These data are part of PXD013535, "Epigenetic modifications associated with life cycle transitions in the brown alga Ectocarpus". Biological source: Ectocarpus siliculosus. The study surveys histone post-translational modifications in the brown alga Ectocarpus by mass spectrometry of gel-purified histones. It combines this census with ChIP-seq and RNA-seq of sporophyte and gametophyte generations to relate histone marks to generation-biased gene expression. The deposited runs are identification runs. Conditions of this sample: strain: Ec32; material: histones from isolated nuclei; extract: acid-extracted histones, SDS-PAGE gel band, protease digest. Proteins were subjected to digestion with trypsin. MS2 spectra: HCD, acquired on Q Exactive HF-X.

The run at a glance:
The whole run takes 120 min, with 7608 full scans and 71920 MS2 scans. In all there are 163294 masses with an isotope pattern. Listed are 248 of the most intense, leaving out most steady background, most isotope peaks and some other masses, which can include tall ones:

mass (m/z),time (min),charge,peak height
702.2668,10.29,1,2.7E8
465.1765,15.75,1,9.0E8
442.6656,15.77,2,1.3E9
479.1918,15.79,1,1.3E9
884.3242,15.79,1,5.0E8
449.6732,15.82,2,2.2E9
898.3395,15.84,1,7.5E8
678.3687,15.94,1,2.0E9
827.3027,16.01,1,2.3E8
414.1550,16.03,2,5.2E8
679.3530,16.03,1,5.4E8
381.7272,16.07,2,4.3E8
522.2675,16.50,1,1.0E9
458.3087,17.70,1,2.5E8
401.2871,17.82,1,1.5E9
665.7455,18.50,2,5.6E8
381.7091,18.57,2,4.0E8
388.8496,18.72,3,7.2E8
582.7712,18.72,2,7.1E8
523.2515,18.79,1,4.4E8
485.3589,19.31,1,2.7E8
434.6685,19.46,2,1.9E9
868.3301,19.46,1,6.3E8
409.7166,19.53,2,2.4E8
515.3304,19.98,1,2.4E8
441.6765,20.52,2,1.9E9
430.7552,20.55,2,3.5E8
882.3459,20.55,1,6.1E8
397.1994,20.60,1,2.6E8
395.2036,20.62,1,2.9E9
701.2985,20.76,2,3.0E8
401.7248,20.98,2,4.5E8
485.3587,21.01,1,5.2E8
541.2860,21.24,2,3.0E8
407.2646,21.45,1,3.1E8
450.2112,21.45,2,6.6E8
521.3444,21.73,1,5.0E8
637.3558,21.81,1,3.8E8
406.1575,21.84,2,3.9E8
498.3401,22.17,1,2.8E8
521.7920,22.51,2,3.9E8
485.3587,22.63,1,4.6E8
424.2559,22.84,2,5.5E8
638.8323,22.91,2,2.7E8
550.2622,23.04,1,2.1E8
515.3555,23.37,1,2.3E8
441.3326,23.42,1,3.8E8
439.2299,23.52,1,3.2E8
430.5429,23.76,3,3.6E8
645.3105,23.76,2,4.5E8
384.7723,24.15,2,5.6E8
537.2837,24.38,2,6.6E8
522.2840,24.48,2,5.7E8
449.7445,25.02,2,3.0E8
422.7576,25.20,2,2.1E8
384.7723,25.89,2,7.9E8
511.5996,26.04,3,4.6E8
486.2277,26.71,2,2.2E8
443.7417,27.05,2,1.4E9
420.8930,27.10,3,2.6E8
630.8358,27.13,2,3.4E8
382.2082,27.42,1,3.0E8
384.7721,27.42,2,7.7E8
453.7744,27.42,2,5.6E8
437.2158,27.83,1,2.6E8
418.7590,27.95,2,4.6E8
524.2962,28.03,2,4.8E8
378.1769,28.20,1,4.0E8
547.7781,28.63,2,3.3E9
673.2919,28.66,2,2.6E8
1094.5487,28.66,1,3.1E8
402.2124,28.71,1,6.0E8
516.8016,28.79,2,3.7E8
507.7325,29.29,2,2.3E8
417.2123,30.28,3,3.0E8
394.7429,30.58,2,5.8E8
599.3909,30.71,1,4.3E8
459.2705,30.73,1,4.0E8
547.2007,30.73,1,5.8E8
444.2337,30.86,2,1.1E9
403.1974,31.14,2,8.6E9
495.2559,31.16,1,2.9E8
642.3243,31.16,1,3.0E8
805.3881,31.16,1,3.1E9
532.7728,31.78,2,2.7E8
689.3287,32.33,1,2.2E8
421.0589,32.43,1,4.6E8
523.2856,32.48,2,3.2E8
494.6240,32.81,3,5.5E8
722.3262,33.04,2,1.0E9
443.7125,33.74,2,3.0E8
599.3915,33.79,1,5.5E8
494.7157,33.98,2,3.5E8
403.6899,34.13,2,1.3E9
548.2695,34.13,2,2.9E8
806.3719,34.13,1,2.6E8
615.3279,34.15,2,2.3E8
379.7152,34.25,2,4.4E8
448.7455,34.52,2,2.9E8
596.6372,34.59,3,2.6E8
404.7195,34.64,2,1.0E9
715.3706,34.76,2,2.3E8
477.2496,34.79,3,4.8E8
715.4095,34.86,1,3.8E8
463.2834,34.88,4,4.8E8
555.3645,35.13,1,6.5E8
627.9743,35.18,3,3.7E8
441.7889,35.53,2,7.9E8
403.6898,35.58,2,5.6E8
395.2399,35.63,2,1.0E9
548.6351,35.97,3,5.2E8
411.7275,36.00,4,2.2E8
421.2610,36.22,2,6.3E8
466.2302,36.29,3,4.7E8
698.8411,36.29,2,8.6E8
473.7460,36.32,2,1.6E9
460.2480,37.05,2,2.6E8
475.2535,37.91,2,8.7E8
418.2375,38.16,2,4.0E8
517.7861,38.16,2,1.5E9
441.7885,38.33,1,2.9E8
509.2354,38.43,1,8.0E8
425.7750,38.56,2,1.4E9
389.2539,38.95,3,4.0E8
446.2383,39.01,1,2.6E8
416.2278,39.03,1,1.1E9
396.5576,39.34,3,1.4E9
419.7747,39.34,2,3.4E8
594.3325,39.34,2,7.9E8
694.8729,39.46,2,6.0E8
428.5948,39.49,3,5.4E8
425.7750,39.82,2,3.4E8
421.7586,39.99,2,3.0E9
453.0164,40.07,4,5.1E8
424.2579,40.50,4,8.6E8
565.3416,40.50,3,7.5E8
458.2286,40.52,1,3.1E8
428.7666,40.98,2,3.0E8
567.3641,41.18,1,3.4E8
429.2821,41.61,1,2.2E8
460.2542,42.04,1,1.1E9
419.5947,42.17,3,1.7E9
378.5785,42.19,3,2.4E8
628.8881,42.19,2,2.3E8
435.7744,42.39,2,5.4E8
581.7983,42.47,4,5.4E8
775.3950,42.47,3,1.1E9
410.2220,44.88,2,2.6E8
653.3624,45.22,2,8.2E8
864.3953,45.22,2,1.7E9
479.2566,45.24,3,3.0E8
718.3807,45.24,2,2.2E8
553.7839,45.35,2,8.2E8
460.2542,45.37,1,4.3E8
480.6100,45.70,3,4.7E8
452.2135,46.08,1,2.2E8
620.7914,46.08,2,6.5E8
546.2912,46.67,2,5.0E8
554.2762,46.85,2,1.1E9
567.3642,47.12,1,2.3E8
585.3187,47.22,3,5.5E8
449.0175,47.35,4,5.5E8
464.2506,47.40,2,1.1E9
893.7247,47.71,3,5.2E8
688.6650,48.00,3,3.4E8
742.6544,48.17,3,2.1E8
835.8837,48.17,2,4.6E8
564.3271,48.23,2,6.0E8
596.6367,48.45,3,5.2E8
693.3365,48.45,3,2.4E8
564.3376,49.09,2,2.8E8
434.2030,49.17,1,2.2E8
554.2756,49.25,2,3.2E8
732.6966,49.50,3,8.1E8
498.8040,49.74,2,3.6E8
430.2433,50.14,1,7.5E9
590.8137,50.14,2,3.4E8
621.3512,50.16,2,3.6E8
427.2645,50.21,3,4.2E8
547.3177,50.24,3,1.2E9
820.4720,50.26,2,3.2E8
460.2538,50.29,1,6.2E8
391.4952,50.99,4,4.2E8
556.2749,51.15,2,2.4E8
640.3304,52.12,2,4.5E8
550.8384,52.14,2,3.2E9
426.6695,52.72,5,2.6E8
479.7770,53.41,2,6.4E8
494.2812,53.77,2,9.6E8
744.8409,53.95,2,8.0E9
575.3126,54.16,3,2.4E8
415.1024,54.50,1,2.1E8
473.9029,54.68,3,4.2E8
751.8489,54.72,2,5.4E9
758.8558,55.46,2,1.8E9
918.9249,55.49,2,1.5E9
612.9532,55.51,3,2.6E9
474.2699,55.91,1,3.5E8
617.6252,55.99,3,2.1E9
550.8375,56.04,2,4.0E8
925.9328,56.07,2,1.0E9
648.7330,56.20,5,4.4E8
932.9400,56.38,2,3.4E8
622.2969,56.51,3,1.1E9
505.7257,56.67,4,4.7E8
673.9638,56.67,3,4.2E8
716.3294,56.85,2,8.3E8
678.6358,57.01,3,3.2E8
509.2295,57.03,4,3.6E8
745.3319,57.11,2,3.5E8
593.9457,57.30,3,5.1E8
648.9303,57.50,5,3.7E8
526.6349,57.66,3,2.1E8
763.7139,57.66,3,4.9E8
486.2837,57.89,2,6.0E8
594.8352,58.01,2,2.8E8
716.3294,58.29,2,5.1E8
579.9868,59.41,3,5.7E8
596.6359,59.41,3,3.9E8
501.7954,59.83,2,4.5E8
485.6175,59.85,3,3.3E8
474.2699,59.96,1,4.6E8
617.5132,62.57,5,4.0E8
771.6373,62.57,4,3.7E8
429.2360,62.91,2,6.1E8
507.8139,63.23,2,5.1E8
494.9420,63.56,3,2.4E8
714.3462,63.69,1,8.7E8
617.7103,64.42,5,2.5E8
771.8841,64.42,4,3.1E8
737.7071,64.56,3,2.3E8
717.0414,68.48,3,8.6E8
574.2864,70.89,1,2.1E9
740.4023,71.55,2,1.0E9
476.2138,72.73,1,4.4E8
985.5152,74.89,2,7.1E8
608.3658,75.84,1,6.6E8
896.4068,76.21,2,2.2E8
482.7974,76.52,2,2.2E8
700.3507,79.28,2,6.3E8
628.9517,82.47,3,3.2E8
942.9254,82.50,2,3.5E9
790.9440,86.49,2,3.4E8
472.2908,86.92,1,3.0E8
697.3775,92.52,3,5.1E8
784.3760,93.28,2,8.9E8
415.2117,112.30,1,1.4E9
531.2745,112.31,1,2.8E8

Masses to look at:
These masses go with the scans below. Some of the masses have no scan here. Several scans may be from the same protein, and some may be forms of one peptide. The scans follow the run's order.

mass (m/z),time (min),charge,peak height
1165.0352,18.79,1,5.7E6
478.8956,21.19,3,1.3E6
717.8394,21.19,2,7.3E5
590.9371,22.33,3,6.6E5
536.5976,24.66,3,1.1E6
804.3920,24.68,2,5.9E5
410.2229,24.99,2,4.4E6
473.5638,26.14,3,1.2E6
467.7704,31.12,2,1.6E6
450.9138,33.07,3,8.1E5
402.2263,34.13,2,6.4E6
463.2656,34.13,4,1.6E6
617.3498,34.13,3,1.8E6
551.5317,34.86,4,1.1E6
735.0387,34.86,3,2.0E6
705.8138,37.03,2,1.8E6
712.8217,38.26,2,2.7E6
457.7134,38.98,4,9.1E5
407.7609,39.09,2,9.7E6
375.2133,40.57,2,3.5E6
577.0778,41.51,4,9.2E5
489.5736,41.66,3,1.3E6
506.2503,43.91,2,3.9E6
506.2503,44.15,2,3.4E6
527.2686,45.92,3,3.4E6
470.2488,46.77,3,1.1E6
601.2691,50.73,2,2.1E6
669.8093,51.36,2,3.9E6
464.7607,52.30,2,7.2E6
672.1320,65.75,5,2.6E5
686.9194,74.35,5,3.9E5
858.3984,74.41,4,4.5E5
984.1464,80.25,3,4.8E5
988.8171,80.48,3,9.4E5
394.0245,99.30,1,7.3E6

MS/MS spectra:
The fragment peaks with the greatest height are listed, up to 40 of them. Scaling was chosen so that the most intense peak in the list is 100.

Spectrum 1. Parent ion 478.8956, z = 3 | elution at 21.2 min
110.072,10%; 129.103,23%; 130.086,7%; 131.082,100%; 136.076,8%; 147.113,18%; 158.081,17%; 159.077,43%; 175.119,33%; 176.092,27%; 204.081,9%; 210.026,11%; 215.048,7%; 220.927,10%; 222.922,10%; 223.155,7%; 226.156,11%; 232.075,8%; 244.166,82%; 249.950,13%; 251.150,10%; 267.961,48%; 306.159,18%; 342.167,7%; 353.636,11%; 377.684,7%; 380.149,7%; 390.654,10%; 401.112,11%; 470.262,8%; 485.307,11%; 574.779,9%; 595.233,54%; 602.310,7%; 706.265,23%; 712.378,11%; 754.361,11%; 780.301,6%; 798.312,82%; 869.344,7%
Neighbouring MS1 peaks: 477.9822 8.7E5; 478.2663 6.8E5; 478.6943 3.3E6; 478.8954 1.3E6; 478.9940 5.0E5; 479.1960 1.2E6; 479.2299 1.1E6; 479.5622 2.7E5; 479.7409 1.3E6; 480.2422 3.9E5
Assignments: 147.113 y1 +K; 485.307 y5; 602.310 y12++; 232.075 b2 +AC(+57.02); 129.103 y1-H2O; 130.086 y1-NH3; 204.081 a2
Best candidate: AC(+57.02)AEAM(+15.99)GKDPAAVK
Confidence: 0.60
Also possible: none close
From: 38 kDa ribosome-associated protein (38, D8LDG3), if the peptide is right

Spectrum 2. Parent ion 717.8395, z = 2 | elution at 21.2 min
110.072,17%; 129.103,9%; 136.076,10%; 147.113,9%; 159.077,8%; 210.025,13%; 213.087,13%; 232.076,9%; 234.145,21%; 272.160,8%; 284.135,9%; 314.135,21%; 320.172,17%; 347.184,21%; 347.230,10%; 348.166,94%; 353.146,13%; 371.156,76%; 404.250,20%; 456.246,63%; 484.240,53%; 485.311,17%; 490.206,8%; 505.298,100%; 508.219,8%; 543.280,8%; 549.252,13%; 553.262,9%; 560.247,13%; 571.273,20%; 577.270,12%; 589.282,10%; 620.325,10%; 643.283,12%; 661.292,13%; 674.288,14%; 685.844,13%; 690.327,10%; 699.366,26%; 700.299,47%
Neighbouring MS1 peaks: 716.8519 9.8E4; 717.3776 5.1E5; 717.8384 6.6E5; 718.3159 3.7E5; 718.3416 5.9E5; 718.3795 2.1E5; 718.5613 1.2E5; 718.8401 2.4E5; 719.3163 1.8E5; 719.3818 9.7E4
Assignments: 147.113 y1 +K; 485.311 y5; 232.076 b2 +AC(+57.02); 129.103 y1-H2O; 685.844 prec-CH4SO++
Best candidate: AC(+57.02)AEAM(+15.99)GKDPAAVK
Confidence: 0.60
Also possible: none close
From: 38 kDa ribosome-associated protein (38, D8LDG3), if the peptide is right

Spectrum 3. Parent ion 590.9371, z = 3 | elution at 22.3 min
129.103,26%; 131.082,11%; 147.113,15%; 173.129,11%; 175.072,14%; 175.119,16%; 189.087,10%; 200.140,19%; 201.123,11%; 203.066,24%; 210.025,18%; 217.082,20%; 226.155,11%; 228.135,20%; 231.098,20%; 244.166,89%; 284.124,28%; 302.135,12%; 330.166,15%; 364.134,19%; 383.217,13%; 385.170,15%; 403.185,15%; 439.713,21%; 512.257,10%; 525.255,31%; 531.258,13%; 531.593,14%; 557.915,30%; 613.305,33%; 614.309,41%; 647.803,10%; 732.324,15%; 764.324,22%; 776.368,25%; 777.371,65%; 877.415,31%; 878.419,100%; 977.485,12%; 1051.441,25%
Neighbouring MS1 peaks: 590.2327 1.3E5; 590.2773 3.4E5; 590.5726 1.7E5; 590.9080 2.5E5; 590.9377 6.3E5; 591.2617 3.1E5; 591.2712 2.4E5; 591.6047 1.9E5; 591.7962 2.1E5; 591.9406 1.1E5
Assignments: 147.113 y1 +K; 244.166 y2 +P; 647.803 y11++; 217.082 b2 +SE; 330.166 b3 +L; 764.324 b13++; 129.103 y1-H2O; 226.155 y2-H2O; 189.087 a2
Best candidate: SELM(+15.99)PHREEDATDPK
Confidence: 0.90
Also possible: none close
From: 38 kDa ribosome-associated protein (38, D8LDG3)
Looks chimeric with: DSVTYTEHAR (2+, m/z 589.78): 175.119 y1; 203.066 b2; 302.135 b3; 383.217 y3; 403.185 b4; 512.257 y4; 613.305 y5; 776.368 y6; 877.415 y7

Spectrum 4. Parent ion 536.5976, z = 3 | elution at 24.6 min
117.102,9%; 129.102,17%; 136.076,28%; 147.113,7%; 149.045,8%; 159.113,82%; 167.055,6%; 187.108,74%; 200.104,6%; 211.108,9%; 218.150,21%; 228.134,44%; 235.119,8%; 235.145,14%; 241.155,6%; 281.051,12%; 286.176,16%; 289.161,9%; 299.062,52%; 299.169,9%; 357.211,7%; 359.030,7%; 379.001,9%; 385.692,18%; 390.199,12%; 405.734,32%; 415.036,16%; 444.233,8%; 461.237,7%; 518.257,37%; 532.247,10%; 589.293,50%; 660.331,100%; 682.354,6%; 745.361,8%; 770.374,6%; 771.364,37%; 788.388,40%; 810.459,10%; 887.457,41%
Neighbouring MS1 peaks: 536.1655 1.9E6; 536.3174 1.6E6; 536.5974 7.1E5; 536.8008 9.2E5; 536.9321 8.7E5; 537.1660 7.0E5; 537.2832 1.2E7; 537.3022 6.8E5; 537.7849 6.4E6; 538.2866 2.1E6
Assignments: 289.161 y2 +NR; 532.247 y4 +QD; 745.361 y6 +NV; 682.354 b7-H2O; 136.076 imm Y
Best candidate: ESAKGQVYNVQDNR
Confidence: 0.60
Also possible: none close
From: 38 kDa ribosome-associated protein (38, D8LDG3), if the peptide is right
Looks chimeric with: SVVQAAGAGDAK (2+, m/z 537.28): 147.113 y1; 187.108 b2; 218.150 y2; 286.176 b3; 390.199 y4; 461.237 y5; 518.257 y6; 589.293 y7; 660.331 y8; 788.388 y9; 887.457 y10

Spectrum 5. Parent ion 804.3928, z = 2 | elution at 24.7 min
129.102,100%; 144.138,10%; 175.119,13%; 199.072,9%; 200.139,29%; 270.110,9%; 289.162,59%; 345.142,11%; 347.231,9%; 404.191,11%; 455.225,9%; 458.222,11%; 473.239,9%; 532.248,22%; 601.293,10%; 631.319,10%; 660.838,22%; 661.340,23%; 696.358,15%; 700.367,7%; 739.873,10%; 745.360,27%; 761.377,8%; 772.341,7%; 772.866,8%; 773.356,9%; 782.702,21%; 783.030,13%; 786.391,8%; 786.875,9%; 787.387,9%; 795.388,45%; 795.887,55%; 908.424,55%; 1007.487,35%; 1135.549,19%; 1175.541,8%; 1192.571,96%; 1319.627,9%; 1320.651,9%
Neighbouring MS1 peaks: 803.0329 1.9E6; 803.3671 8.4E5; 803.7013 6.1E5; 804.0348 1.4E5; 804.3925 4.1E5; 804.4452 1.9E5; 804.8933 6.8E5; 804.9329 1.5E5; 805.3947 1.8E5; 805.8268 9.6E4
Assignments: 175.119 y1 +R; 289.162 y2 +N; 404.191 y3 +D; 532.248 y4 +Q; 631.319 y5 +V; 745.360 y6 +N; 908.424 y7 +Y; 1007.487 y8 +V; 1135.549 y9 +Q; 1192.571 y10 +G; 1320.651 y11 +K; 660.838 y11++; 696.358 y12++ +A; 739.873 y13++ +S; 473.239 b5; 601.293 b6 +Q; 700.367 b7 +V; 1319.627 b12; 1175.541 y10-NH3; 199.072 b2-H2O; 270.110 b3-H2O; 455.225 b5-H2O; 795.388 prec-H2O++; 795.887 prec-NH3++; 200.139 AK internal; 661.340 y11++ 13C
Best candidate: ESAKGQVYNVQDNR
Confidence: 0.99
Also possible: none close
From: 38 kDa ribosome-associated protein (38, D8LDG3)

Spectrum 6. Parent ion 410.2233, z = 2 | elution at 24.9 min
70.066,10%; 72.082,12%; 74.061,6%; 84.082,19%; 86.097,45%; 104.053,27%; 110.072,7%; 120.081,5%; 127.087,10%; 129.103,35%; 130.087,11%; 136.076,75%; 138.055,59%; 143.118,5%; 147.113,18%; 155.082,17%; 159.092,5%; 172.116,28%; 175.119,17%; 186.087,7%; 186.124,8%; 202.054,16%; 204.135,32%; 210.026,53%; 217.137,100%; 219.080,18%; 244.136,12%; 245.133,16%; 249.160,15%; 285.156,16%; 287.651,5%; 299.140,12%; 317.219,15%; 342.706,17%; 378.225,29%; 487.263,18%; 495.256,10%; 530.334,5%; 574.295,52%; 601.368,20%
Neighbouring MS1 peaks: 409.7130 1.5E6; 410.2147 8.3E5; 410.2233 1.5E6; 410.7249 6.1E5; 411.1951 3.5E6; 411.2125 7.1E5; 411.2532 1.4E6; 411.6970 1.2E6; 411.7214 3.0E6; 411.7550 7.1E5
Assignments: 147.113 y1 +K; 204.135 y2 +G; 317.219 y3 +L; 530.334 y5 +NV; 601.368 y6 +A; 219.080 b2 +AM(+15.99); 129.103 y1-H2O; 130.087 y1-NH3; 186.124 y2-H2O; 155.082 b2-CH4SO; 378.225 prec-CH4SO++; 285.156 ANV internal; 72.082 imm V; 84.082 imm K-NH3; 86.097 imm L/I; 104.053 imm M
Best candidate: AM(+15.99)ANVLGK
Confidence: 0.99
Also possible: none close
From: 38 kDa ribosome-associated protein (38, D8LDG3)

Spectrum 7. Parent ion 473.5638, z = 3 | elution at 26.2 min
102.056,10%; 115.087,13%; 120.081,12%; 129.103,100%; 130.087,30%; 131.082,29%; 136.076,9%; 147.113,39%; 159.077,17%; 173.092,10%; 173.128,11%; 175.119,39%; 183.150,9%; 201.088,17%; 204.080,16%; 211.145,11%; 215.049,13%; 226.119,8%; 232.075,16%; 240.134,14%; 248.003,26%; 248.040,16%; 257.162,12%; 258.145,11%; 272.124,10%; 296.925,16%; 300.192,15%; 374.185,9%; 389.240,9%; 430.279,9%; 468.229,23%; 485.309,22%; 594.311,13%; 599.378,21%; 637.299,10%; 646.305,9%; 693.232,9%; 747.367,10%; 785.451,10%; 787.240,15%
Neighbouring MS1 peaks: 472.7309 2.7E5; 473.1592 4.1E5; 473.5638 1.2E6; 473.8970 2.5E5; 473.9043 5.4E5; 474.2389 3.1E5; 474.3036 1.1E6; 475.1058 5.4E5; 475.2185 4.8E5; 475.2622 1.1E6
Assignments: 147.113 y1 +K; 485.309 y5; 785.451 y8 +GKD; 594.311 y12++; 232.075 b2 +AC(+57.02); 129.103 y1-H2O; 130.087 y1-NH3; 300.192 y3-NH3; 204.080 a2; 240.134 PAA internal; 272.124 AEA internal; 102.056 imm E
Best candidate: AC(+57.02)AEAMGKDPAAVK
Confidence: 0.90
Also possible: none close
From: 38 kDa ribosome-associated protein (38, D8LDG3)

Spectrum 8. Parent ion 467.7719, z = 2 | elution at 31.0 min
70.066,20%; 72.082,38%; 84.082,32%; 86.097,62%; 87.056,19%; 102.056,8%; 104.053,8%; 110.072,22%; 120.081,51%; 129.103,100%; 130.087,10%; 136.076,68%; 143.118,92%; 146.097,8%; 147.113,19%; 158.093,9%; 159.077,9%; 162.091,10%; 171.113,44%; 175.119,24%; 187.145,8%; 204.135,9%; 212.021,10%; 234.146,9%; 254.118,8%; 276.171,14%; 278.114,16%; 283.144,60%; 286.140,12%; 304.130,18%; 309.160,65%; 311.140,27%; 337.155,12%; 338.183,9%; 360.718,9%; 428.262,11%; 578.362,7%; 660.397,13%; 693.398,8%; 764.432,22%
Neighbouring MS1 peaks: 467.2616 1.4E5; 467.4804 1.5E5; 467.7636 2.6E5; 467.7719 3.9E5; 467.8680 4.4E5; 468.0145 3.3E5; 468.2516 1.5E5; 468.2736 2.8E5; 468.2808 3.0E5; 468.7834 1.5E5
Assignments: 147.113 y1 +K; 204.135 y2 +G; 578.362 y5 +VFK; 693.398 y6 +D; 764.432 y7 +A; 171.113 b2 +AV; 129.103 y1-H2O; 130.087 y1-NH3; 143.118 a2; 286.140 VAD internal; 72.082 imm V; 84.082 imm K-NH3; 120.081 imm F
Best candidate: AVADVFKGK
Confidence: 0.99
Also possible: none close
From: 38 kDa ribosome-associated protein (38, D8LDG3)

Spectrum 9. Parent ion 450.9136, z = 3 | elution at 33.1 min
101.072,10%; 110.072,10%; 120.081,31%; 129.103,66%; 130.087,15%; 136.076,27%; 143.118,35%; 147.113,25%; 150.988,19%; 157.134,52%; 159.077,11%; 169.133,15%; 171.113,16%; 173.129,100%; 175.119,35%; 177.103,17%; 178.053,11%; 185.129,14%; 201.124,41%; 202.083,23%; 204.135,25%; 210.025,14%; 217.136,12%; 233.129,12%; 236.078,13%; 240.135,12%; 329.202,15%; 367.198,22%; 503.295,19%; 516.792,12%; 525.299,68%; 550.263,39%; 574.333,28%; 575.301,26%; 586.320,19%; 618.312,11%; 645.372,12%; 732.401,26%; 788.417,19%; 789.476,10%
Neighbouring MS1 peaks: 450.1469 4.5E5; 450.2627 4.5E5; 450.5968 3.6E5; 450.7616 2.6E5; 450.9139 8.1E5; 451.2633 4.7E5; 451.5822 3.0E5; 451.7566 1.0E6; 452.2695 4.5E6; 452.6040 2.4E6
Assignments: 147.113 y1 +K; 204.135 y2 +G; 367.198 y3 +Y; 185.129 b2 +AL; 129.103 y1-H2O; 130.087 y1-NH3; 575.301 y10-NH3++; 157.134 a2; 101.072 imm Q; 136.076 imm Y
Best candidate: ALQSEKDVIYGK
Confidence: 0.90
Also possible: none close
From: Nucleosome assembly protein (Esi_0033_0017, D7FXQ6)

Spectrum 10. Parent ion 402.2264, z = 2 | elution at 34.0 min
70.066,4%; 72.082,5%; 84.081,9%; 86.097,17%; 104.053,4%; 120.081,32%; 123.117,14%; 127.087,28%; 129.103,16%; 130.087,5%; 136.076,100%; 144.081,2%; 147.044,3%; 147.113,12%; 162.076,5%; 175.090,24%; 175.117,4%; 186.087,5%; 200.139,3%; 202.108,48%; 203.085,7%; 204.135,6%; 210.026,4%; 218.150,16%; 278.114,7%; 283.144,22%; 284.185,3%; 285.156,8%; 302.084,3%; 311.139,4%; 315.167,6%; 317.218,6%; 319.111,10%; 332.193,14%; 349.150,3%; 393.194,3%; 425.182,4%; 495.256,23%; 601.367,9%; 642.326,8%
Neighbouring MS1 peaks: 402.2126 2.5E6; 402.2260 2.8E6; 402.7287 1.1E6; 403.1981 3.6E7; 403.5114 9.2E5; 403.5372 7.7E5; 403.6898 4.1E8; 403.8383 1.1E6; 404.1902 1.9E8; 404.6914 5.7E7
Relative to scan 6, this peptide measures about 15.99 Da lighter. Shared peaks include that scan's y1, y2, y3 and y6. Moved by the same mass: scan 6's b2 to 203.085.
Assignments: 147.113 y1 +K; 204.135 y2 +G; 317.218 y3 +L; 601.367 y6 +ANV; 203.085 b2 +AM; 129.103 y1-H2O; 130.087 y1-NH3; 175.090 a2; 72.082 imm V; 84.081 imm K-NH3; 86.097 imm L/I; 104.053 imm M
Best candidate: AMANVLGK
Confidence: 0.98
Also possible: none close
From: 38 kDa ribosome-associated protein (38, D8LDG3)

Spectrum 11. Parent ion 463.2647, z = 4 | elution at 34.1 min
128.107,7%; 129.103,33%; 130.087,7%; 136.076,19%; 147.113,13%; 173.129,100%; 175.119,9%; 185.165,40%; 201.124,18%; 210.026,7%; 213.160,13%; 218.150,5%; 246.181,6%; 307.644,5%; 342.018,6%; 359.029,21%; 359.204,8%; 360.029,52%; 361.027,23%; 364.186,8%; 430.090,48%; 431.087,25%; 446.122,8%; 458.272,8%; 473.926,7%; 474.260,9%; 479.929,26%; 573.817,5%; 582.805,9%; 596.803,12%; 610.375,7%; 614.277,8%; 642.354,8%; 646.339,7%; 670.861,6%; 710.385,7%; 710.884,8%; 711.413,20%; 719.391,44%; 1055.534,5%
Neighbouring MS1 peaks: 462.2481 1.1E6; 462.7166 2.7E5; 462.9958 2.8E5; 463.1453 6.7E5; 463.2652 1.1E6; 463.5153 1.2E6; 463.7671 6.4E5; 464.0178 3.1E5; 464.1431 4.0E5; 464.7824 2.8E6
Assignments: 147.113 y1 +K; 246.181 y2 +V; 711.413 y7; 573.817 y11++; 642.354 y12++ +H; 670.861 y13++ +G; 719.391 y14++ +P; 479.929 y14+++; 201.124 b2 +TV; 129.103 y1-H2O; 130.087 y1-NH3; 710.385 y14-H2O++; 710.884 y14-NH3++; 173.129 a2; 185.165 VI-CO internal; 213.160 VI internal; 614.277 PGHGQH internal
Best candidate: TVIVPGHGQHLTGLGHVK
Confidence: 0.99
Also possible: none close
From: 38 kDa ribosome-associated protein (38, D8LDG3)

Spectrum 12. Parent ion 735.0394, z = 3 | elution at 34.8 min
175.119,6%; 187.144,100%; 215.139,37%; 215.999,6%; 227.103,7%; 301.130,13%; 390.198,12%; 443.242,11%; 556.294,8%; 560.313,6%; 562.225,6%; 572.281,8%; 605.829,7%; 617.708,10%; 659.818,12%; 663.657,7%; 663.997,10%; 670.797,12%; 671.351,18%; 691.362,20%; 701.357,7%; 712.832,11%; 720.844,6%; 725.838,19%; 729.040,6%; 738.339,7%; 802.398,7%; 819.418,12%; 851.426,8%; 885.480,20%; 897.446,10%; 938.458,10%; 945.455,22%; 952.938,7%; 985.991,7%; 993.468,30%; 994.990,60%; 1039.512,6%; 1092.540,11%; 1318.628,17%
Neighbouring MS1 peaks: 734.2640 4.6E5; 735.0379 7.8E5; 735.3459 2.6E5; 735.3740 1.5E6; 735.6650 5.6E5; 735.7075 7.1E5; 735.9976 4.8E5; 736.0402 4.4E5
Assignments: 993.468 y9; 1092.540 y10 +V; 1318.628 y12 +PE; 659.818 y12++; 945.455 y17++; 994.990 y18++ +V; 701.357 y19+++ +I; 215.139 b2 +TI; 885.480 b8; 443.242 b8++; 556.294 b10++ +PE; 605.829 b11++ +V; 985.991 y18-H2O++; 187.144 a2; 729.040 prec-H2O+++; 227.103 PE internal
Best candidate: TIVGDRKDPEVC(+57.02)QSTLGGEK(+14.02)
Confidence: 0.85
Also possible: none close
From: 38 kDa ribosome-associated protein (38, D8LDG3)

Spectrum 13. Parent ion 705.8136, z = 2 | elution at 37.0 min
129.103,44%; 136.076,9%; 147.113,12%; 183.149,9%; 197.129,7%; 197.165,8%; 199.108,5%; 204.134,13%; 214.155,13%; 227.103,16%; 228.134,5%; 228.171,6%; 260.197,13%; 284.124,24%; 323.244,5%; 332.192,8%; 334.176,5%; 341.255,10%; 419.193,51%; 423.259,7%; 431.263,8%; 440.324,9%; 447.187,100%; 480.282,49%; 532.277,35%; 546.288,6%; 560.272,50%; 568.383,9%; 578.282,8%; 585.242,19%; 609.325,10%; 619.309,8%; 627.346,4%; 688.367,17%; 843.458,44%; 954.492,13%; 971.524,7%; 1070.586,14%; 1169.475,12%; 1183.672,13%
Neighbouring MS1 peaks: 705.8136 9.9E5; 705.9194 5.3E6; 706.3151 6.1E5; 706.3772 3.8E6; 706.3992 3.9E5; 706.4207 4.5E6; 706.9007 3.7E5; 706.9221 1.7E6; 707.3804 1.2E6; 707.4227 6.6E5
Assignments: 147.113 y1 +K; 1169.475 y10; 585.242 y10++; 129.103 y1-H2O; 214.155 a2; 136.076 imm Y
Best candidate: QLPC(+57.02)ESDAEYAK
Confidence: 0.60
Also possible: none close
From: 38 kDa ribosome-associated protein (38, D8LDG3), if the peptide is right
Looks chimeric with: KVIVQPTVDVQGK (2+, m/z 705.92): 204.134 y2; 228.171 b2; 332.192 y3; 341.255 b3; 431.263 y4; 440.324 b4; 546.288 y5; 568.383 b5; 843.458 y8; 1070.586 y10; 1183.672 y11

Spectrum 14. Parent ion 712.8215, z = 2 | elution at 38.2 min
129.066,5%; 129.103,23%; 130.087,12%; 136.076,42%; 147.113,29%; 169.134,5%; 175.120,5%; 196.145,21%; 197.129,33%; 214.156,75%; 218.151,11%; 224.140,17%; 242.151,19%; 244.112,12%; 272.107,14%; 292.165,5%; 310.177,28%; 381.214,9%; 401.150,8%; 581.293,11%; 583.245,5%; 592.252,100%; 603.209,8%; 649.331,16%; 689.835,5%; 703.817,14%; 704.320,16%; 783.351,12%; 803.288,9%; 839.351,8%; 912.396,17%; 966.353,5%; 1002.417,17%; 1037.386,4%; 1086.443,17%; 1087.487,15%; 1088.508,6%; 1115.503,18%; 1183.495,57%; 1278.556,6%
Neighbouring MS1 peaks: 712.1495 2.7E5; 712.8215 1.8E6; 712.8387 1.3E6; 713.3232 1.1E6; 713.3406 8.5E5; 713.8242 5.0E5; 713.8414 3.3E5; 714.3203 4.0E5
Assignments: 147.113 y1 +K; 218.151 y2 +A; 381.214 y3 +Y; 581.293 y5 +AE; 783.351 y7 +SD; 912.396 y8 +E; 1086.443 y9 +C(+71.04); 1183.495 y10 +P; 592.252 y10++; 242.151 b2 +QL; 129.103 y1-H2O; 130.087 y1-NH3; 583.245 y10-H2O++; 224.140 b2-H2O; 214.156 a2; 703.817 prec-H2O++; 244.112 PC(+71.04)-CO internal; 272.107 PC(+71.04) internal; 401.150 PC(+71.04)E internal; 603.209 PC(+71.04)ESD internal; 136.076 imm Y; 704.320 prec-H2O++ 13C
Best candidate: QLPC(+71.04)ESDAEYAK
Confidence: 0.90
Also possible: none close
From: 38 kDa ribosome-associated protein (38, D8LDG3)

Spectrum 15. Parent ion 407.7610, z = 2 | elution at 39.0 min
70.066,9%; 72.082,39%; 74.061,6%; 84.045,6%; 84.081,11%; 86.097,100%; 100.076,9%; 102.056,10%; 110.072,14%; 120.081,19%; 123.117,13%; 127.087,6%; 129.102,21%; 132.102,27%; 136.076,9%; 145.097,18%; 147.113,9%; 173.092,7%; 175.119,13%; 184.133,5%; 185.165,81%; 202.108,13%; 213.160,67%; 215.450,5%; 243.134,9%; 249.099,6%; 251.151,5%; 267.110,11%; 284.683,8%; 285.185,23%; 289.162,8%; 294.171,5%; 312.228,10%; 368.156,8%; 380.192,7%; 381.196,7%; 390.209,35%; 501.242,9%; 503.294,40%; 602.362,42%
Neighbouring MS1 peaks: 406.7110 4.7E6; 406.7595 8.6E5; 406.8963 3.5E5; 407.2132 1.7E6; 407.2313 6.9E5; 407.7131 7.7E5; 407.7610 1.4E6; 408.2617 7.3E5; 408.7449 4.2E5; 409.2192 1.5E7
Assignments: 175.119 y1 +R; 390.209 y4 +GGT; 503.294 y5 +I; 602.362 y6 +V; 213.160 b2 +VL; 312.228 b3 +V; 185.165 a2; 72.082 imm V; 74.061 imm T; 86.097 imm L/I
Best candidate: VLVIGGTR
Confidence: 0.95
Also possible: none close
From: 38 kDa ribosome-associated protein (38, D8LDG3)

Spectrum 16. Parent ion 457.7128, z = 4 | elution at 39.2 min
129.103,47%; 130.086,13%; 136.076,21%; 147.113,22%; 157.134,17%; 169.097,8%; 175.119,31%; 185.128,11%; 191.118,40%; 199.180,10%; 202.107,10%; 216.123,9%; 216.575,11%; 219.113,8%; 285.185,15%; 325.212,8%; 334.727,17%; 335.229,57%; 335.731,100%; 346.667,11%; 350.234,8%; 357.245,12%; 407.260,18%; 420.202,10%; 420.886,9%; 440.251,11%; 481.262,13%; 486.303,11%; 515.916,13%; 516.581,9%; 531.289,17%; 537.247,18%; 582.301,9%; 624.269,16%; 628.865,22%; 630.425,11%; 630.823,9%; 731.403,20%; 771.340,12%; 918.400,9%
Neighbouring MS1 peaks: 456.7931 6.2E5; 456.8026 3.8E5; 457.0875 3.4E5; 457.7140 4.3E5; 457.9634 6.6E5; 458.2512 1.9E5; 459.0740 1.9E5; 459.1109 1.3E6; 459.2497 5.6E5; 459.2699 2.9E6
Assignments: 147.113 y1 +K; 624.269 y5; 771.340 y6 +F; 918.400 y7 +F; 537.247 y13+++; 219.113 b2 +AF; 129.103 y1-H2O; 130.086 y1-NH3; 191.118 a2
Best candidate: AFPM(+15.99)RPGHFFTSC(+57.02)EK
Confidence: 0.80
Also possible: none close
From: 38 kDa ribosome-associated protein (38, D8LDG3), if the peptide is right

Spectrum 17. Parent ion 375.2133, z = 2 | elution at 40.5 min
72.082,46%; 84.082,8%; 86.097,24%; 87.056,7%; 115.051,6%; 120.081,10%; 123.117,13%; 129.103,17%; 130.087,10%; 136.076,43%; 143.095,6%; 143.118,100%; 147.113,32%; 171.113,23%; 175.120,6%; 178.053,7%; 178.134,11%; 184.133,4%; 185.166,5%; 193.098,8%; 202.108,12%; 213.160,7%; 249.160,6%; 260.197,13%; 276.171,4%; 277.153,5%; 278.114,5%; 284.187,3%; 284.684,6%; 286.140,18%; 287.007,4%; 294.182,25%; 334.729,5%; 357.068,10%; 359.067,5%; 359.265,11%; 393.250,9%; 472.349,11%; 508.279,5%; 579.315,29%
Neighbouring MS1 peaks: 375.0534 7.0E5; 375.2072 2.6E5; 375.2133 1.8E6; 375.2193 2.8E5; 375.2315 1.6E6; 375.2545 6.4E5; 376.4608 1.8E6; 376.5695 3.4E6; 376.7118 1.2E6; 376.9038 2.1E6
Against scan 8, the neutral mass is about 185.12 Da lighter. The peaks in common include that scan's b2 and y1. Shifted by that mass: scan 8's y5 to 393.250 (y3 here), y6 to 508.279 (y4 here), y7 to 579.315 (y5 here).
Assignments: 147.113 y1 +K; 294.182 y2 +F; 393.250 y3 +V; 508.279 y4 +D; 579.315 y5 +A; 171.113 b2 +AV; 129.103 y1-H2O; 130.087 y1-NH3; 276.171 y2-H2O; 277.153 y2-NH3; 143.118 a2; 286.140 VAD internal; 72.082 imm V; 84.082 imm K-NH3; 120.081 imm F
Best candidate: AVADVFK
Confidence: 0.99
Also possible: none close
From: 38 kDa ribosome-associated protein (38, D8LDG3)

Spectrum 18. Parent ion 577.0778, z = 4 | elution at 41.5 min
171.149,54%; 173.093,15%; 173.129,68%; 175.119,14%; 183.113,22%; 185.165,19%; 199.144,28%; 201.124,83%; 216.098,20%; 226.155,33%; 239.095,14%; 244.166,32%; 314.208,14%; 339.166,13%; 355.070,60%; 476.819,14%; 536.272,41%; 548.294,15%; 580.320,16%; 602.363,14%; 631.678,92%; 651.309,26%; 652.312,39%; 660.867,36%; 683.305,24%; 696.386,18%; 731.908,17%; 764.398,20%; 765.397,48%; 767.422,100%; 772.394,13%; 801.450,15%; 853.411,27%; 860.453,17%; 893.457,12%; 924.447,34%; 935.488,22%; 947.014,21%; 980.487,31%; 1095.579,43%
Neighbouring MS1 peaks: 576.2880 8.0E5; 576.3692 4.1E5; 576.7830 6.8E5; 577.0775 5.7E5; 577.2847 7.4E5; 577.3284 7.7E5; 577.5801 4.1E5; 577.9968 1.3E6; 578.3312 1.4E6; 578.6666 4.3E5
Relative to scan 11, this peptide measures about 455.25 Da heavier. The peaks in common include that scan's b2. Shifted by that mass, divided by the ion's charge: scan 11's y1 to 602.363 (y5 here), y11++ to 801.450 (y15++ here), y14++ to 947.014 (y18++ here), y14+++ to 631.678 (y18+++ here).
Assignments: 175.119 y1 +R; 602.363 y5; 801.450 y15++; 580.320 y16+++ +H; 947.014 y18++ +PG; 631.678 y18+++; 201.124 b2 +TV; 314.208 b3 +I; 183.113 b2-H2O; 173.129 a2
Best candidate: TVIVPGHGQHLTGLGHVKDLAR
Confidence: 0.90
Also possible: none close
From: 38 kDa ribosome-associated protein (38, D8LDG3)
Looks chimeric with: EVAGLM(+15.99)PYEK (2+, m/z 576.78): 536.272 y4; 683.305 y5; 853.411 y7; 924.447 y8

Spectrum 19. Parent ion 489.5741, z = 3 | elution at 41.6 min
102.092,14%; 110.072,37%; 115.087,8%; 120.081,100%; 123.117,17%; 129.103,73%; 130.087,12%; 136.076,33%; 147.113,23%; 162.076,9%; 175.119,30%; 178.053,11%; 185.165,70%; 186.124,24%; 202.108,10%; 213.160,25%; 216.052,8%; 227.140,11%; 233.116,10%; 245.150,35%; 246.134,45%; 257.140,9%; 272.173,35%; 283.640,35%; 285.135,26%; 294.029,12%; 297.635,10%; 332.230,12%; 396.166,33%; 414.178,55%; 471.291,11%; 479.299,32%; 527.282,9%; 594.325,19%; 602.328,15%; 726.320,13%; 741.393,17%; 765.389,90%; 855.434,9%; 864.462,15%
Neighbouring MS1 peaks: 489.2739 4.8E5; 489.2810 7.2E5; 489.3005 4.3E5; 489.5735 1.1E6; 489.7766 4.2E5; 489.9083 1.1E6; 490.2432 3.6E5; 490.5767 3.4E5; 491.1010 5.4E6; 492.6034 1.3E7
Assignments: 147.113 y1 +K; 332.230 y3 +GK; 479.299 y4 +F; 594.325 y5 +D; 741.393 y6 +F; 855.434 y7 +N; 285.135 b2 +HF; 414.178 b3 +E; 726.320 b6 +PTN; 129.103 y1-H2O; 130.087 y1-NH3; 396.166 b3-H2O; 297.635 b5-H2O++; 257.140 a2; 110.072 imm H; 120.081 imm F
Best candidate: HFEPTNFDFGKK
Confidence: 0.99
Also possible: none close
From: 38 kDa ribosome-associated protein (38, D8LDG3)

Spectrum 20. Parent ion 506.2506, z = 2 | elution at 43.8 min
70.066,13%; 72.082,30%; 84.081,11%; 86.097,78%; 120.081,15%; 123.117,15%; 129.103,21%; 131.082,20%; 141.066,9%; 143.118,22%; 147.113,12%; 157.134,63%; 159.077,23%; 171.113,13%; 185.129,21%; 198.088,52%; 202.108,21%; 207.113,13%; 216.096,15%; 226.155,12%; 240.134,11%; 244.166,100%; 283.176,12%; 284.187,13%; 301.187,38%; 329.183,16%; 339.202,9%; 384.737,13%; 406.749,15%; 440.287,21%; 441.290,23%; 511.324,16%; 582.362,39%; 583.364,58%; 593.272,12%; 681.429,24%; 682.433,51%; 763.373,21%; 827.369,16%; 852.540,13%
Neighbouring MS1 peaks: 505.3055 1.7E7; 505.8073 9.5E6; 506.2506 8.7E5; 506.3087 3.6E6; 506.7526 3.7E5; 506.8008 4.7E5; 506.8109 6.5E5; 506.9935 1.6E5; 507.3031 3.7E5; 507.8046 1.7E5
Assignments: 593.272 y5; 827.369 y7 +SF; 185.129 b2 +AI; 763.373 y7-CH4SO; 157.134 a2; 244.166 a3; 72.082 imm V; 86.097 imm L/I; 120.081 imm F
Best candidate: AISFDGM(+15.99)VR
Confidence: 0.90
Also possible: none close
From: 38 kDa ribosome-associated protein (38, D8LDG3)
Looks chimeric with: GTGLVAAPVPK (2+, m/z 505.31): 147.113 y1; 159.077 b2; 216.096 b3; 329.183 b4; 440.287 y4; 511.324 y5; 582.362 y6; 681.429 y7

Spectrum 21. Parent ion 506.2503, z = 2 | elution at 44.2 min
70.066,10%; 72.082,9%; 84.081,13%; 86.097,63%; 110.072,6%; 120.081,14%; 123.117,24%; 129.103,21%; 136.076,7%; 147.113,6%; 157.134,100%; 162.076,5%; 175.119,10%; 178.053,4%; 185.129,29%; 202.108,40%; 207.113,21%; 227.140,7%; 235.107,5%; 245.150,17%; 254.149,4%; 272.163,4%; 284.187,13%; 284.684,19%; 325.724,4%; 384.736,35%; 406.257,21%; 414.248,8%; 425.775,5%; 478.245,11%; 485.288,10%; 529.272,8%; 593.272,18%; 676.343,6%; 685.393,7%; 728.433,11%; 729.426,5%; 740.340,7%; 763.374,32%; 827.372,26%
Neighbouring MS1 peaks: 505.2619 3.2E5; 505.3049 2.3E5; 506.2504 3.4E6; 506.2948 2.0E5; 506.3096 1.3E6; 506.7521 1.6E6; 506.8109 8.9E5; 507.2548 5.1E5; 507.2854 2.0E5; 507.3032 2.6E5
Same precursor as scan 20 and at about the same time. Recurring here: scan 20's b2, y5 and y7.
Assignments: 175.119 y1 +R; 478.245 y4 +GM(+15.99)V; 593.272 y5 +D; 740.340 y6 +F; 827.372 y7 +S; 185.129 b2 +AI; 272.163 b3 +S; 414.248 y4-CH4SO; 529.272 y5-CH4SO; 676.343 y6-CH4SO; 763.374 y7-CH4SO; 254.149 b3-H2O; 157.134 a2; 207.113 SF-CO internal; 235.107 SF internal; 72.082 imm V; 86.097 imm L/I; 120.081 imm F
Best candidate: AISFDGM(+15.99)VR
Confidence: 0.99
Also possible: none close
From: 38 kDa ribosome-associated protein (38, D8LDG3)

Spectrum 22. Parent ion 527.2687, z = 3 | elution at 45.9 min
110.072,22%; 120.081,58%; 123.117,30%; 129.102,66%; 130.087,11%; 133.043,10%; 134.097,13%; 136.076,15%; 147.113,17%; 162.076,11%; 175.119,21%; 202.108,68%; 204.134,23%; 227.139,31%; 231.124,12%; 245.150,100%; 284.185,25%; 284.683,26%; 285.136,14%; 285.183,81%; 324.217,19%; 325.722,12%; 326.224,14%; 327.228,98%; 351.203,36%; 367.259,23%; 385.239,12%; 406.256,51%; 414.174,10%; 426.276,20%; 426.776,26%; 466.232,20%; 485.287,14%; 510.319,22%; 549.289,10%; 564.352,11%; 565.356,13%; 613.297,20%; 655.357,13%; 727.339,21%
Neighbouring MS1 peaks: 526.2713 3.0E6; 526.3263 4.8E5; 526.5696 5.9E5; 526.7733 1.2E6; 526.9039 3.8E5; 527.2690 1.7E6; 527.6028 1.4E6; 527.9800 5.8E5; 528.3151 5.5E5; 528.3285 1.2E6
Assignments: 147.113 y1 +K; 204.134 y2 +G; 351.203 y3 +F; 466.232 y4 +D; 613.297 y5 +F; 727.339 y6 +N; 655.357 b5; 129.102 y1-H2O; 130.087 y1-NH3; 110.072 imm H; 120.081 imm F
Best candidate: IKHFEPTNFDFGK
Confidence: 0.99
Also possible: none close
From: 38 kDa ribosome-associated protein (38, D8LDG3)

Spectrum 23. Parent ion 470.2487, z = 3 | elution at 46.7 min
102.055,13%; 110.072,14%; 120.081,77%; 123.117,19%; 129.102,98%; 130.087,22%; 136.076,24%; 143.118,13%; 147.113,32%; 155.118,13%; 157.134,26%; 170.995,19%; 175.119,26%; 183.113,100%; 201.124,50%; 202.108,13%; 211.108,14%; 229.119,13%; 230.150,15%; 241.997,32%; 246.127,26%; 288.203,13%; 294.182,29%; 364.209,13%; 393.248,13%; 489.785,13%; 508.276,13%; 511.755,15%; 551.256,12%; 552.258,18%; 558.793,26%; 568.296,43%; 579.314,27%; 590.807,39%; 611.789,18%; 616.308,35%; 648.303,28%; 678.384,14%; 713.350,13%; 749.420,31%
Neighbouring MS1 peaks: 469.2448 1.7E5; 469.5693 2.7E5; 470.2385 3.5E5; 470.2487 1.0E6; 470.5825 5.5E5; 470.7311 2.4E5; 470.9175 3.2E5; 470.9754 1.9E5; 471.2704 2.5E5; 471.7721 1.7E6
Relative to scan 17, the neutral mass is about 659.31 Da heavier. Recurring here: scan 17's y1, y2, y3, y4 and y5.
Assignments: 147.113 y1 +K; 294.182 y2 +F; 393.248 y3 +V; 508.276 y4 +D; 579.314 y5 +A; 678.384 y6 +V; 749.420 y7 +A; 489.785 y9++ +TK; 229.119 b2 +EV; 129.102 y1-H2O; 130.087 y1-NH3; 246.127 y4-NH3++; 211.108 b2-H2O; 713.350 b7-H2O; 102.055 a1; 201.124 a2; 230.150 TK internal; 120.081 imm F
Best candidate: EVSDTKAVADVFK
Confidence: 0.99
Also possible: none close
From: 38 kDa ribosome-associated protein (38, D8LDG3)

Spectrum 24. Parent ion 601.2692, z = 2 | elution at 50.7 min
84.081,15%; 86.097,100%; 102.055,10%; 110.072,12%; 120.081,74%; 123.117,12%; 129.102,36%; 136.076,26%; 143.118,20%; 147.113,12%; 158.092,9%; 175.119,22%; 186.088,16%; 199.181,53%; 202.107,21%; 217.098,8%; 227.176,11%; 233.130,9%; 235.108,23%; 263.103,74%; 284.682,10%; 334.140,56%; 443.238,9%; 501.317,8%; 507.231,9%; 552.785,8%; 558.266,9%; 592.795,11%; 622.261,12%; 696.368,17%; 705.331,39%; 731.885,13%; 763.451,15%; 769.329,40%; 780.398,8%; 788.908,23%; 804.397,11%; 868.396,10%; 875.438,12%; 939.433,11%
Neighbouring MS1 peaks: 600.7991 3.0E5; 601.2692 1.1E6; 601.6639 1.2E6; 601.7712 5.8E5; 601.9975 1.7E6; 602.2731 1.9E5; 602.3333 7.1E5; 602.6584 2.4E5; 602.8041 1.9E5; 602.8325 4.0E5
Assignments: 175.119 y1 +R; 507.231 y4 +M(+15.99)NA; 622.261 y5 +D; 769.329 y6 +F; 868.396 y7 +V; 939.433 y8 +A; 263.103 b2 +FD; 334.140 b3 +A; 158.092 y1-NH3; 443.238 y4-CH4SO; 558.266 y5-CH4SO; 705.331 y6-CH4SO; 804.397 y7-CH4SO; 875.438 y8-CH4SO; 235.108 a2; 120.081 imm F
Best candidate: FDAVFDM(+15.99)NAR
Confidence: 0.99
Also possible: none close
From: 38 kDa ribosome-associated protein (38, D8LDG3)

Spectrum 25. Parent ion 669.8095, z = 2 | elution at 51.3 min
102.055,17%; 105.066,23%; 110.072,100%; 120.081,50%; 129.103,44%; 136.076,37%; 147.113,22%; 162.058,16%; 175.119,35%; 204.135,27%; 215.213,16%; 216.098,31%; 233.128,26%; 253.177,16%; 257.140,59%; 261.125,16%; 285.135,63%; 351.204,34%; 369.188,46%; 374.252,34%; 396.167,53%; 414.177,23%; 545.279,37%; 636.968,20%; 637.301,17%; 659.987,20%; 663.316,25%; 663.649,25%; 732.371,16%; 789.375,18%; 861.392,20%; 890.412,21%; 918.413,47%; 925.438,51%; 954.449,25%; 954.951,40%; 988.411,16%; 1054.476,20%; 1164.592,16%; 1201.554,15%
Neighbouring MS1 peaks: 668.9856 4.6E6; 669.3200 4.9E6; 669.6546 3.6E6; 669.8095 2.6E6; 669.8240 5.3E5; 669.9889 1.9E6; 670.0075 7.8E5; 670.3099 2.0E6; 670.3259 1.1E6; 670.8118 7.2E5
Compared with scan 19, this peptide measures about 128.10 Da lighter. The peaks in common include that scan's b2, b3 and y1. Shifted by that mass: scan 19's y3 to 204.135 (y2 here), y4 to 351.204 (y3 here).
Assignments: 147.113 y1 +K; 204.135 y2 +G; 351.204 y3 +F; 925.438 y8; 1054.476 y9 +E; 1201.554 y10 +F; 285.135 b2 +HF; 414.177 b3 +E; 988.411 b8; 129.103 y1-H2O; 396.167 b3-H2O; 257.140 a2; 216.098 TN internal; 102.055 imm E; 110.072 imm H; 120.081 imm F
Best candidate: HFEPTNFDFGK
Confidence: 0.99
Also possible: none close
From: 38 kDa ribosome-associated protein (38, D8LDG3)

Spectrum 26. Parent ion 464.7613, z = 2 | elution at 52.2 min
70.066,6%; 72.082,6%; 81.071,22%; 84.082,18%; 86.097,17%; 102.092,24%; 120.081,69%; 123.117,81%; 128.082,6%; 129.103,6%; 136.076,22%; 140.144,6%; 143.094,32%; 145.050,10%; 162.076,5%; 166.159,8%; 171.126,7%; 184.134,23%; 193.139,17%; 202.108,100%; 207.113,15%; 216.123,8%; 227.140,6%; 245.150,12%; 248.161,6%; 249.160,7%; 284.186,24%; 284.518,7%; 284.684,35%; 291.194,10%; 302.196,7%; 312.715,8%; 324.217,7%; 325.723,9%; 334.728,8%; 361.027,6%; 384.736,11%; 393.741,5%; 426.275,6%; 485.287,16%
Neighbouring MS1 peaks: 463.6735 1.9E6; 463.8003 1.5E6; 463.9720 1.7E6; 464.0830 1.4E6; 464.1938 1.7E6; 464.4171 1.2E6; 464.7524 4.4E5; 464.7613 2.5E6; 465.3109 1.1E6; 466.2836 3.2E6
Assignments: 248.161 y2 +TK; 129.103 y1-H2O; 207.113 a2; 84.082 imm K-NH3; 86.097 imm L/I; 120.081 imm F; 136.076 imm Y
Best candidate: FSGLYLTK
Confidence: 0.60
Also possible: none close
From: 38 kDa ribosome-associated protein (38, D8LDG3), if the peptide is right

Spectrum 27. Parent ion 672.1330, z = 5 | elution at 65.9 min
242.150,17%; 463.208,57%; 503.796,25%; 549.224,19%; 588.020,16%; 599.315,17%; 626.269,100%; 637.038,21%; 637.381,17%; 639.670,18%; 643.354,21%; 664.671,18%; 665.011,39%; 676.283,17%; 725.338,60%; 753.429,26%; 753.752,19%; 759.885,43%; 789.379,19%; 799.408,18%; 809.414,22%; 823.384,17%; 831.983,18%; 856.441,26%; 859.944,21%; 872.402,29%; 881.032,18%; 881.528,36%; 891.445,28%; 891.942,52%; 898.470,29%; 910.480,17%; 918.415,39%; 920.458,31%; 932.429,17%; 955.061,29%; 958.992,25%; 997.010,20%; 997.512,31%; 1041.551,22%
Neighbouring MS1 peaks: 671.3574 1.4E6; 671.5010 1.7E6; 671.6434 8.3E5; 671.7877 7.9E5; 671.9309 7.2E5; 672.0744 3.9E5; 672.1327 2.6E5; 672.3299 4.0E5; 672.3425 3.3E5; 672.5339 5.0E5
Assignments: 920.458 y7; 759.885 y13++; 809.414 y14++ +V; 859.944 y15++ +T; 910.480 y16++ +T; 958.992 y17++ +P; 639.670 y17+++; 997.512 b10; 789.379 y6-H2O
Best candidate: TSDGKPPNSLAQDEPTTVDEALAVIQHTHER
Confidence: 0.60
Also possible: none close
From: Similar to 3-phosphoadenosine 5-phosphosulfate synthase 2 isoform 2 (Esi_0040_0074, D7G0D3), if the peptide is right

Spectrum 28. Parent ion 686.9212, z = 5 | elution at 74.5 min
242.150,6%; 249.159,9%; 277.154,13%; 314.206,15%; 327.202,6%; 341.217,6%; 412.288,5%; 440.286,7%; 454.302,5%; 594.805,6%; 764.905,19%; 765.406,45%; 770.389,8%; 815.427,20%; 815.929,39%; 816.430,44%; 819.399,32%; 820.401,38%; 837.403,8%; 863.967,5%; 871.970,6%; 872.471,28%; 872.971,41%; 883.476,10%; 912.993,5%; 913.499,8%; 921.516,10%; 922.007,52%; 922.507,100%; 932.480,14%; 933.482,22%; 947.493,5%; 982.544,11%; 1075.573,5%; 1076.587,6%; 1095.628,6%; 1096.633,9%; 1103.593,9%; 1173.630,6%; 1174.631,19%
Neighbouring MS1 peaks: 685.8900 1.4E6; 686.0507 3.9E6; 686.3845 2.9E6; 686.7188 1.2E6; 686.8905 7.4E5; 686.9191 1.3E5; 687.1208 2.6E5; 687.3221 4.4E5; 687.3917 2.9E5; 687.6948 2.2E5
Assignments: none
Best candidate: unknown

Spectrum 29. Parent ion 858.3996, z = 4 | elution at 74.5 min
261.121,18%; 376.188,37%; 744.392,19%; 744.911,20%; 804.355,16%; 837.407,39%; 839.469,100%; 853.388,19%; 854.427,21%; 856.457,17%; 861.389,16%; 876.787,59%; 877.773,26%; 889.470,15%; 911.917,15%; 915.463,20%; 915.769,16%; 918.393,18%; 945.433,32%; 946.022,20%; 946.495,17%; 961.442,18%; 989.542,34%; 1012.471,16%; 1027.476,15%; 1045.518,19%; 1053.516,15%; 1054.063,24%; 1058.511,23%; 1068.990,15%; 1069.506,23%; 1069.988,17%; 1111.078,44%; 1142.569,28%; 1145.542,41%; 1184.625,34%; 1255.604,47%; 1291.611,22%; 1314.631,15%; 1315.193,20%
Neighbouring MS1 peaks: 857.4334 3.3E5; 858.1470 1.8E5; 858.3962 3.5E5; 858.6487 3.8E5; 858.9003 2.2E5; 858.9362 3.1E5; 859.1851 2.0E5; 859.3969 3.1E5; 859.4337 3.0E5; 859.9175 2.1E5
Assignments: 854.427 y14++; 1142.569 y19++; 1255.604 y21++ +PE; 837.407 y21+++; 961.442 y24+++ +DWA
Best candidate: AM(+15.99)TDLDWAPEFNTVDGLRDSYENDFVHKK at M+1
Confidence: 0.45
Also possible: none close
From: 38 kDa ribosome-associated protein (38, D8LDG3), if the peptide is right

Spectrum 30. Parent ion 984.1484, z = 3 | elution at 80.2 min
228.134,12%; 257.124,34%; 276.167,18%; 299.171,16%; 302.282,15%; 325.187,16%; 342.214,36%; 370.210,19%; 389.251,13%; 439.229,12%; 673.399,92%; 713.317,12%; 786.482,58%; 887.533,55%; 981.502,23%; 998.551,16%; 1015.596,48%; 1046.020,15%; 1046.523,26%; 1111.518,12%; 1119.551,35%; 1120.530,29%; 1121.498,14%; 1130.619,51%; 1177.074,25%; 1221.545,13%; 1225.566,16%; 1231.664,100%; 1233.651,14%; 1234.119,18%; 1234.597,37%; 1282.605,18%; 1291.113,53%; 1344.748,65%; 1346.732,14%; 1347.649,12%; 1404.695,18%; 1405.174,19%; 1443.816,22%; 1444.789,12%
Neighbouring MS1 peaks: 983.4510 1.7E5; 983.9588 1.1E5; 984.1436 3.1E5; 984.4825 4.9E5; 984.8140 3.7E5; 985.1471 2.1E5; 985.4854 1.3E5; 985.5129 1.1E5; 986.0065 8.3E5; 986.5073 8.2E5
Assignments: 276.167 y2 +TR; 389.251 y3 +L; 673.399 y6 +GNL; 786.482 y7 +I; 887.533 y8 +T; 1015.596 y9 +Q; 1130.619 y10 +D; 1231.664 y11 +T; 1344.748 y12 +L; 1443.816 y13 +V; 981.502 y17++; 1046.020 y18++ +E; 1119.551 y19++ +F; 1177.074 y20++ +D; 1291.113 y22++ +NN; 1347.649 y23++ +L; 1404.695 y25++ +GG; 257.124 b4; 370.210 b5 +L; 713.317 b8 +NND; 998.551 y9-NH3; 1225.566 y21-NH3++; 1282.605 y22-NH3++; 342.214 a5; 228.134 LN internal; 299.171 AGGL internal; 1046.523 y18++ 13C
Best candidate: AAGGLNNDFEC(+57.02)DDKVLTDQTIGNLLTR
Confidence: 0.99
Also possible: none close
From: 38 kDa ribosome-associated protein (38, D8LDG3)

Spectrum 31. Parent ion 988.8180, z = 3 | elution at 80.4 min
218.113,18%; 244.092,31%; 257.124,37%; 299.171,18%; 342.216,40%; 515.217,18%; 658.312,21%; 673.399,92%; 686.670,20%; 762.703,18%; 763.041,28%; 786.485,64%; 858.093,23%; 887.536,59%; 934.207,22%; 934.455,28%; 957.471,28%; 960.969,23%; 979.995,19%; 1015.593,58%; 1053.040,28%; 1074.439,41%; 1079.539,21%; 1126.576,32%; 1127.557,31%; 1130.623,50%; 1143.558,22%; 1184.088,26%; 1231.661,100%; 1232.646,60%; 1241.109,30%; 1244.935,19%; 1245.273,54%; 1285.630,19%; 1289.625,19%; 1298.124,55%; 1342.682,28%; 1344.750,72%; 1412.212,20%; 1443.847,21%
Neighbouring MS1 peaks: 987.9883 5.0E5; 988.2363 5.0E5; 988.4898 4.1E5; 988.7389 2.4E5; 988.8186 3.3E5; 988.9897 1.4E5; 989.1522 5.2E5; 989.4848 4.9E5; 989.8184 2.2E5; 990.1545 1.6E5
Relative to scan 30, the neutral mass is about 14.01 Da heavier. Recurring here: that scan's b4, y6, y7, y8, y9, y10, y11 and y12. Shifted by that mass, divided by the ion's charge: that scan's y18++ to 1053.040, y19++ to 1126.576, y20++ to 1184.088, y22++ to 1298.124.
Assignments: 673.399 y6; 786.485 y7 +I; 887.536 y8 +T; 1015.593 y9 +Q; 1130.623 y10 +D; 1231.661 y11 +T; 1344.750 y12 +L; 1053.040 y18++; 1126.576 y19++ +F; 1184.088 y20++ +D; 1241.109 y21++ +N; 1298.124 y22++ +N; 257.124 b4; 979.995 y17-NH3++; 1289.625 y22-NH3++; 244.092 DQ internal; 299.171 AGGL internal
Best candidate: AAGGLNNDFEC(+57.02)DDK(+14.02)VLTDQTIGNLLTR
Confidence: 0.98
Also possible: none close
From: 38 kDa ribosome-associated protein (38, D8LDG3)

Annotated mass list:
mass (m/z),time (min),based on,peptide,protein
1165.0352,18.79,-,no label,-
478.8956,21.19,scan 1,AC(+57.02)AEAM(+15.99)GKDPAAVK (uncertain),"38 kDa ribosome-associated protein (D8LDG3), if the peptide is right"
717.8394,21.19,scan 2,AC(+57.02)AEAM(+15.99)GKDPAAVK (uncertain),"38 kDa ribosome-associated protein (D8LDG3), if the peptide is right"
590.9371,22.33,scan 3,SELM(+15.99)PHREEDATDPK,38 kDa ribosome-associated protein (D8LDG3)
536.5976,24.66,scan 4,ESAKGQVYNVQDNR (uncertain),"38 kDa ribosome-associated protein (D8LDG3), if the peptide is right"
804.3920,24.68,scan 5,ESAKGQVYNVQDNR,38 kDa ribosome-associated protein (D8LDG3)
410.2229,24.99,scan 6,AM(+15.99)ANVLGK,38 kDa ribosome-associated protein (D8LDG3)
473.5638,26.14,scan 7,AC(+57.02)AEAMGKDPAAVK,38 kDa ribosome-associated protein (D8LDG3)
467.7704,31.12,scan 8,AVADVFKGK,38 kDa ribosome-associated protein (D8LDG3)
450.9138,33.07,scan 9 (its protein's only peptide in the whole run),ALQSEKDVIYGK,Nucleosome assembly protein (D7FXQ6) (rests on one peptide)
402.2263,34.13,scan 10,AMANVLGK,38 kDa ribosome-associated protein (D8LDG3)
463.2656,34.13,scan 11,TVIVPGHGQHLTGLGHVK,38 kDa ribosome-associated protein (D8LDG3)
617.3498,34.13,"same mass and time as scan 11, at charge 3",TVIVPGHGQHLTGLGHVK,38 kDa ribosome-associated protein (D8LDG3)
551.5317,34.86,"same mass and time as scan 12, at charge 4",TIVGDRKDPEVC(+57.02)QSTLGGEK(+14.02),38 kDa ribosome-associated protein (D8LDG3)
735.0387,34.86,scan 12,TIVGDRKDPEVC(+57.02)QSTLGGEK(+14.02),38 kDa ribosome-associated protein (D8LDG3)
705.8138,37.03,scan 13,QLPC(+57.02)ESDAEYAK (uncertain),"38 kDa ribosome-associated protein (D8LDG3), if the peptide is right"
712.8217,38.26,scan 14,QLPC(+71.04)ESDAEYAK,38 kDa ribosome-associated protein (D8LDG3)
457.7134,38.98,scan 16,AFPM(+15.99)RPGHFFTSC(+57.02)EK (uncertain),"38 kDa ribosome-associated protein (D8LDG3), if the peptide is right"
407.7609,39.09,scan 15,VLVIGGTR,38 kDa ribosome-associated protein (D8LDG3)
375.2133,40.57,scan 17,AVADVFK,38 kDa ribosome-associated protein (D8LDG3)
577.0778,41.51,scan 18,TVIVPGHGQHLTGLGHVKDLAR,38 kDa ribosome-associated protein (D8LDG3)
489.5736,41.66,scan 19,HFEPTNFDFGKK,38 kDa ribosome-associated protein (D8LDG3)
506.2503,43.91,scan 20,AISFDGM(+15.99)VR,38 kDa ribosome-associated protein (D8LDG3)
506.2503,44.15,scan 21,AISFDGM(+15.99)VR,38 kDa ribosome-associated protein (D8LDG3)
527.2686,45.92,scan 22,IKHFEPTNFDFGK,38 kDa ribosome-associated protein (D8LDG3)
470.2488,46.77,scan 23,EVSDTKAVADVFK,38 kDa ribosome-associated protein (D8LDG3)
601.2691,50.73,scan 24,FDAVFDM(+15.99)NAR,38 kDa ribosome-associated protein (D8LDG3)
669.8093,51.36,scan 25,HFEPTNFDFGK,38 kDa ribosome-associated protein (D8LDG3)
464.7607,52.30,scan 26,FSGLYLTK (uncertain),"38 kDa ribosome-associated protein (D8LDG3), if the peptide is right"
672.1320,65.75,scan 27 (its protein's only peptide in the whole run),TSDGKPPNSLAQDEPTTVDEALAVIQHTHER (uncertain),"Similar to 3-phosphoadenosine 5-phosphosulfate synthase 2 isoform 2 (D7G0D3), if the peptide is right (rests on one peptide)"
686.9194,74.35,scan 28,no label,-
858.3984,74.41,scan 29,AM(+15.99)TDLDWAPEFNTVDGLRDSYENDFVHKK at M+1 (only a guess),"38 kDa ribosome-associated protein (D8LDG3), if the peptide is right"
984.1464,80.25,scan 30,AAGGLNNDFEC(+57.02)DDKVLTDQTIGNLLTR,38 kDa ribosome-associated protein (D8LDG3)
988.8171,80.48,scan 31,AAGGLNNDFEC(+57.02)DDK(+14.02)VLTDQTIGNLLTR,38 kDa ribosome-associated protein (D8LDG3)
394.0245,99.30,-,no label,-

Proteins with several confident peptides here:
- Scans 3, 5, 6, 7, 8, 10, 11, 12, 14, 15, 17, 18, 19, 20, 21, 22, 23, 24, 25, 30 and 31: 18 peptides of 38 kDa ribosome-associated protein (38, D8LDG3). These scans cover residues 53-60, 89-100, 107-151, 167-181, 231-311 and 357-383 of its 383 residues. Scans 1, 2, 4, 13, 16, 26 and 29 may belong here too.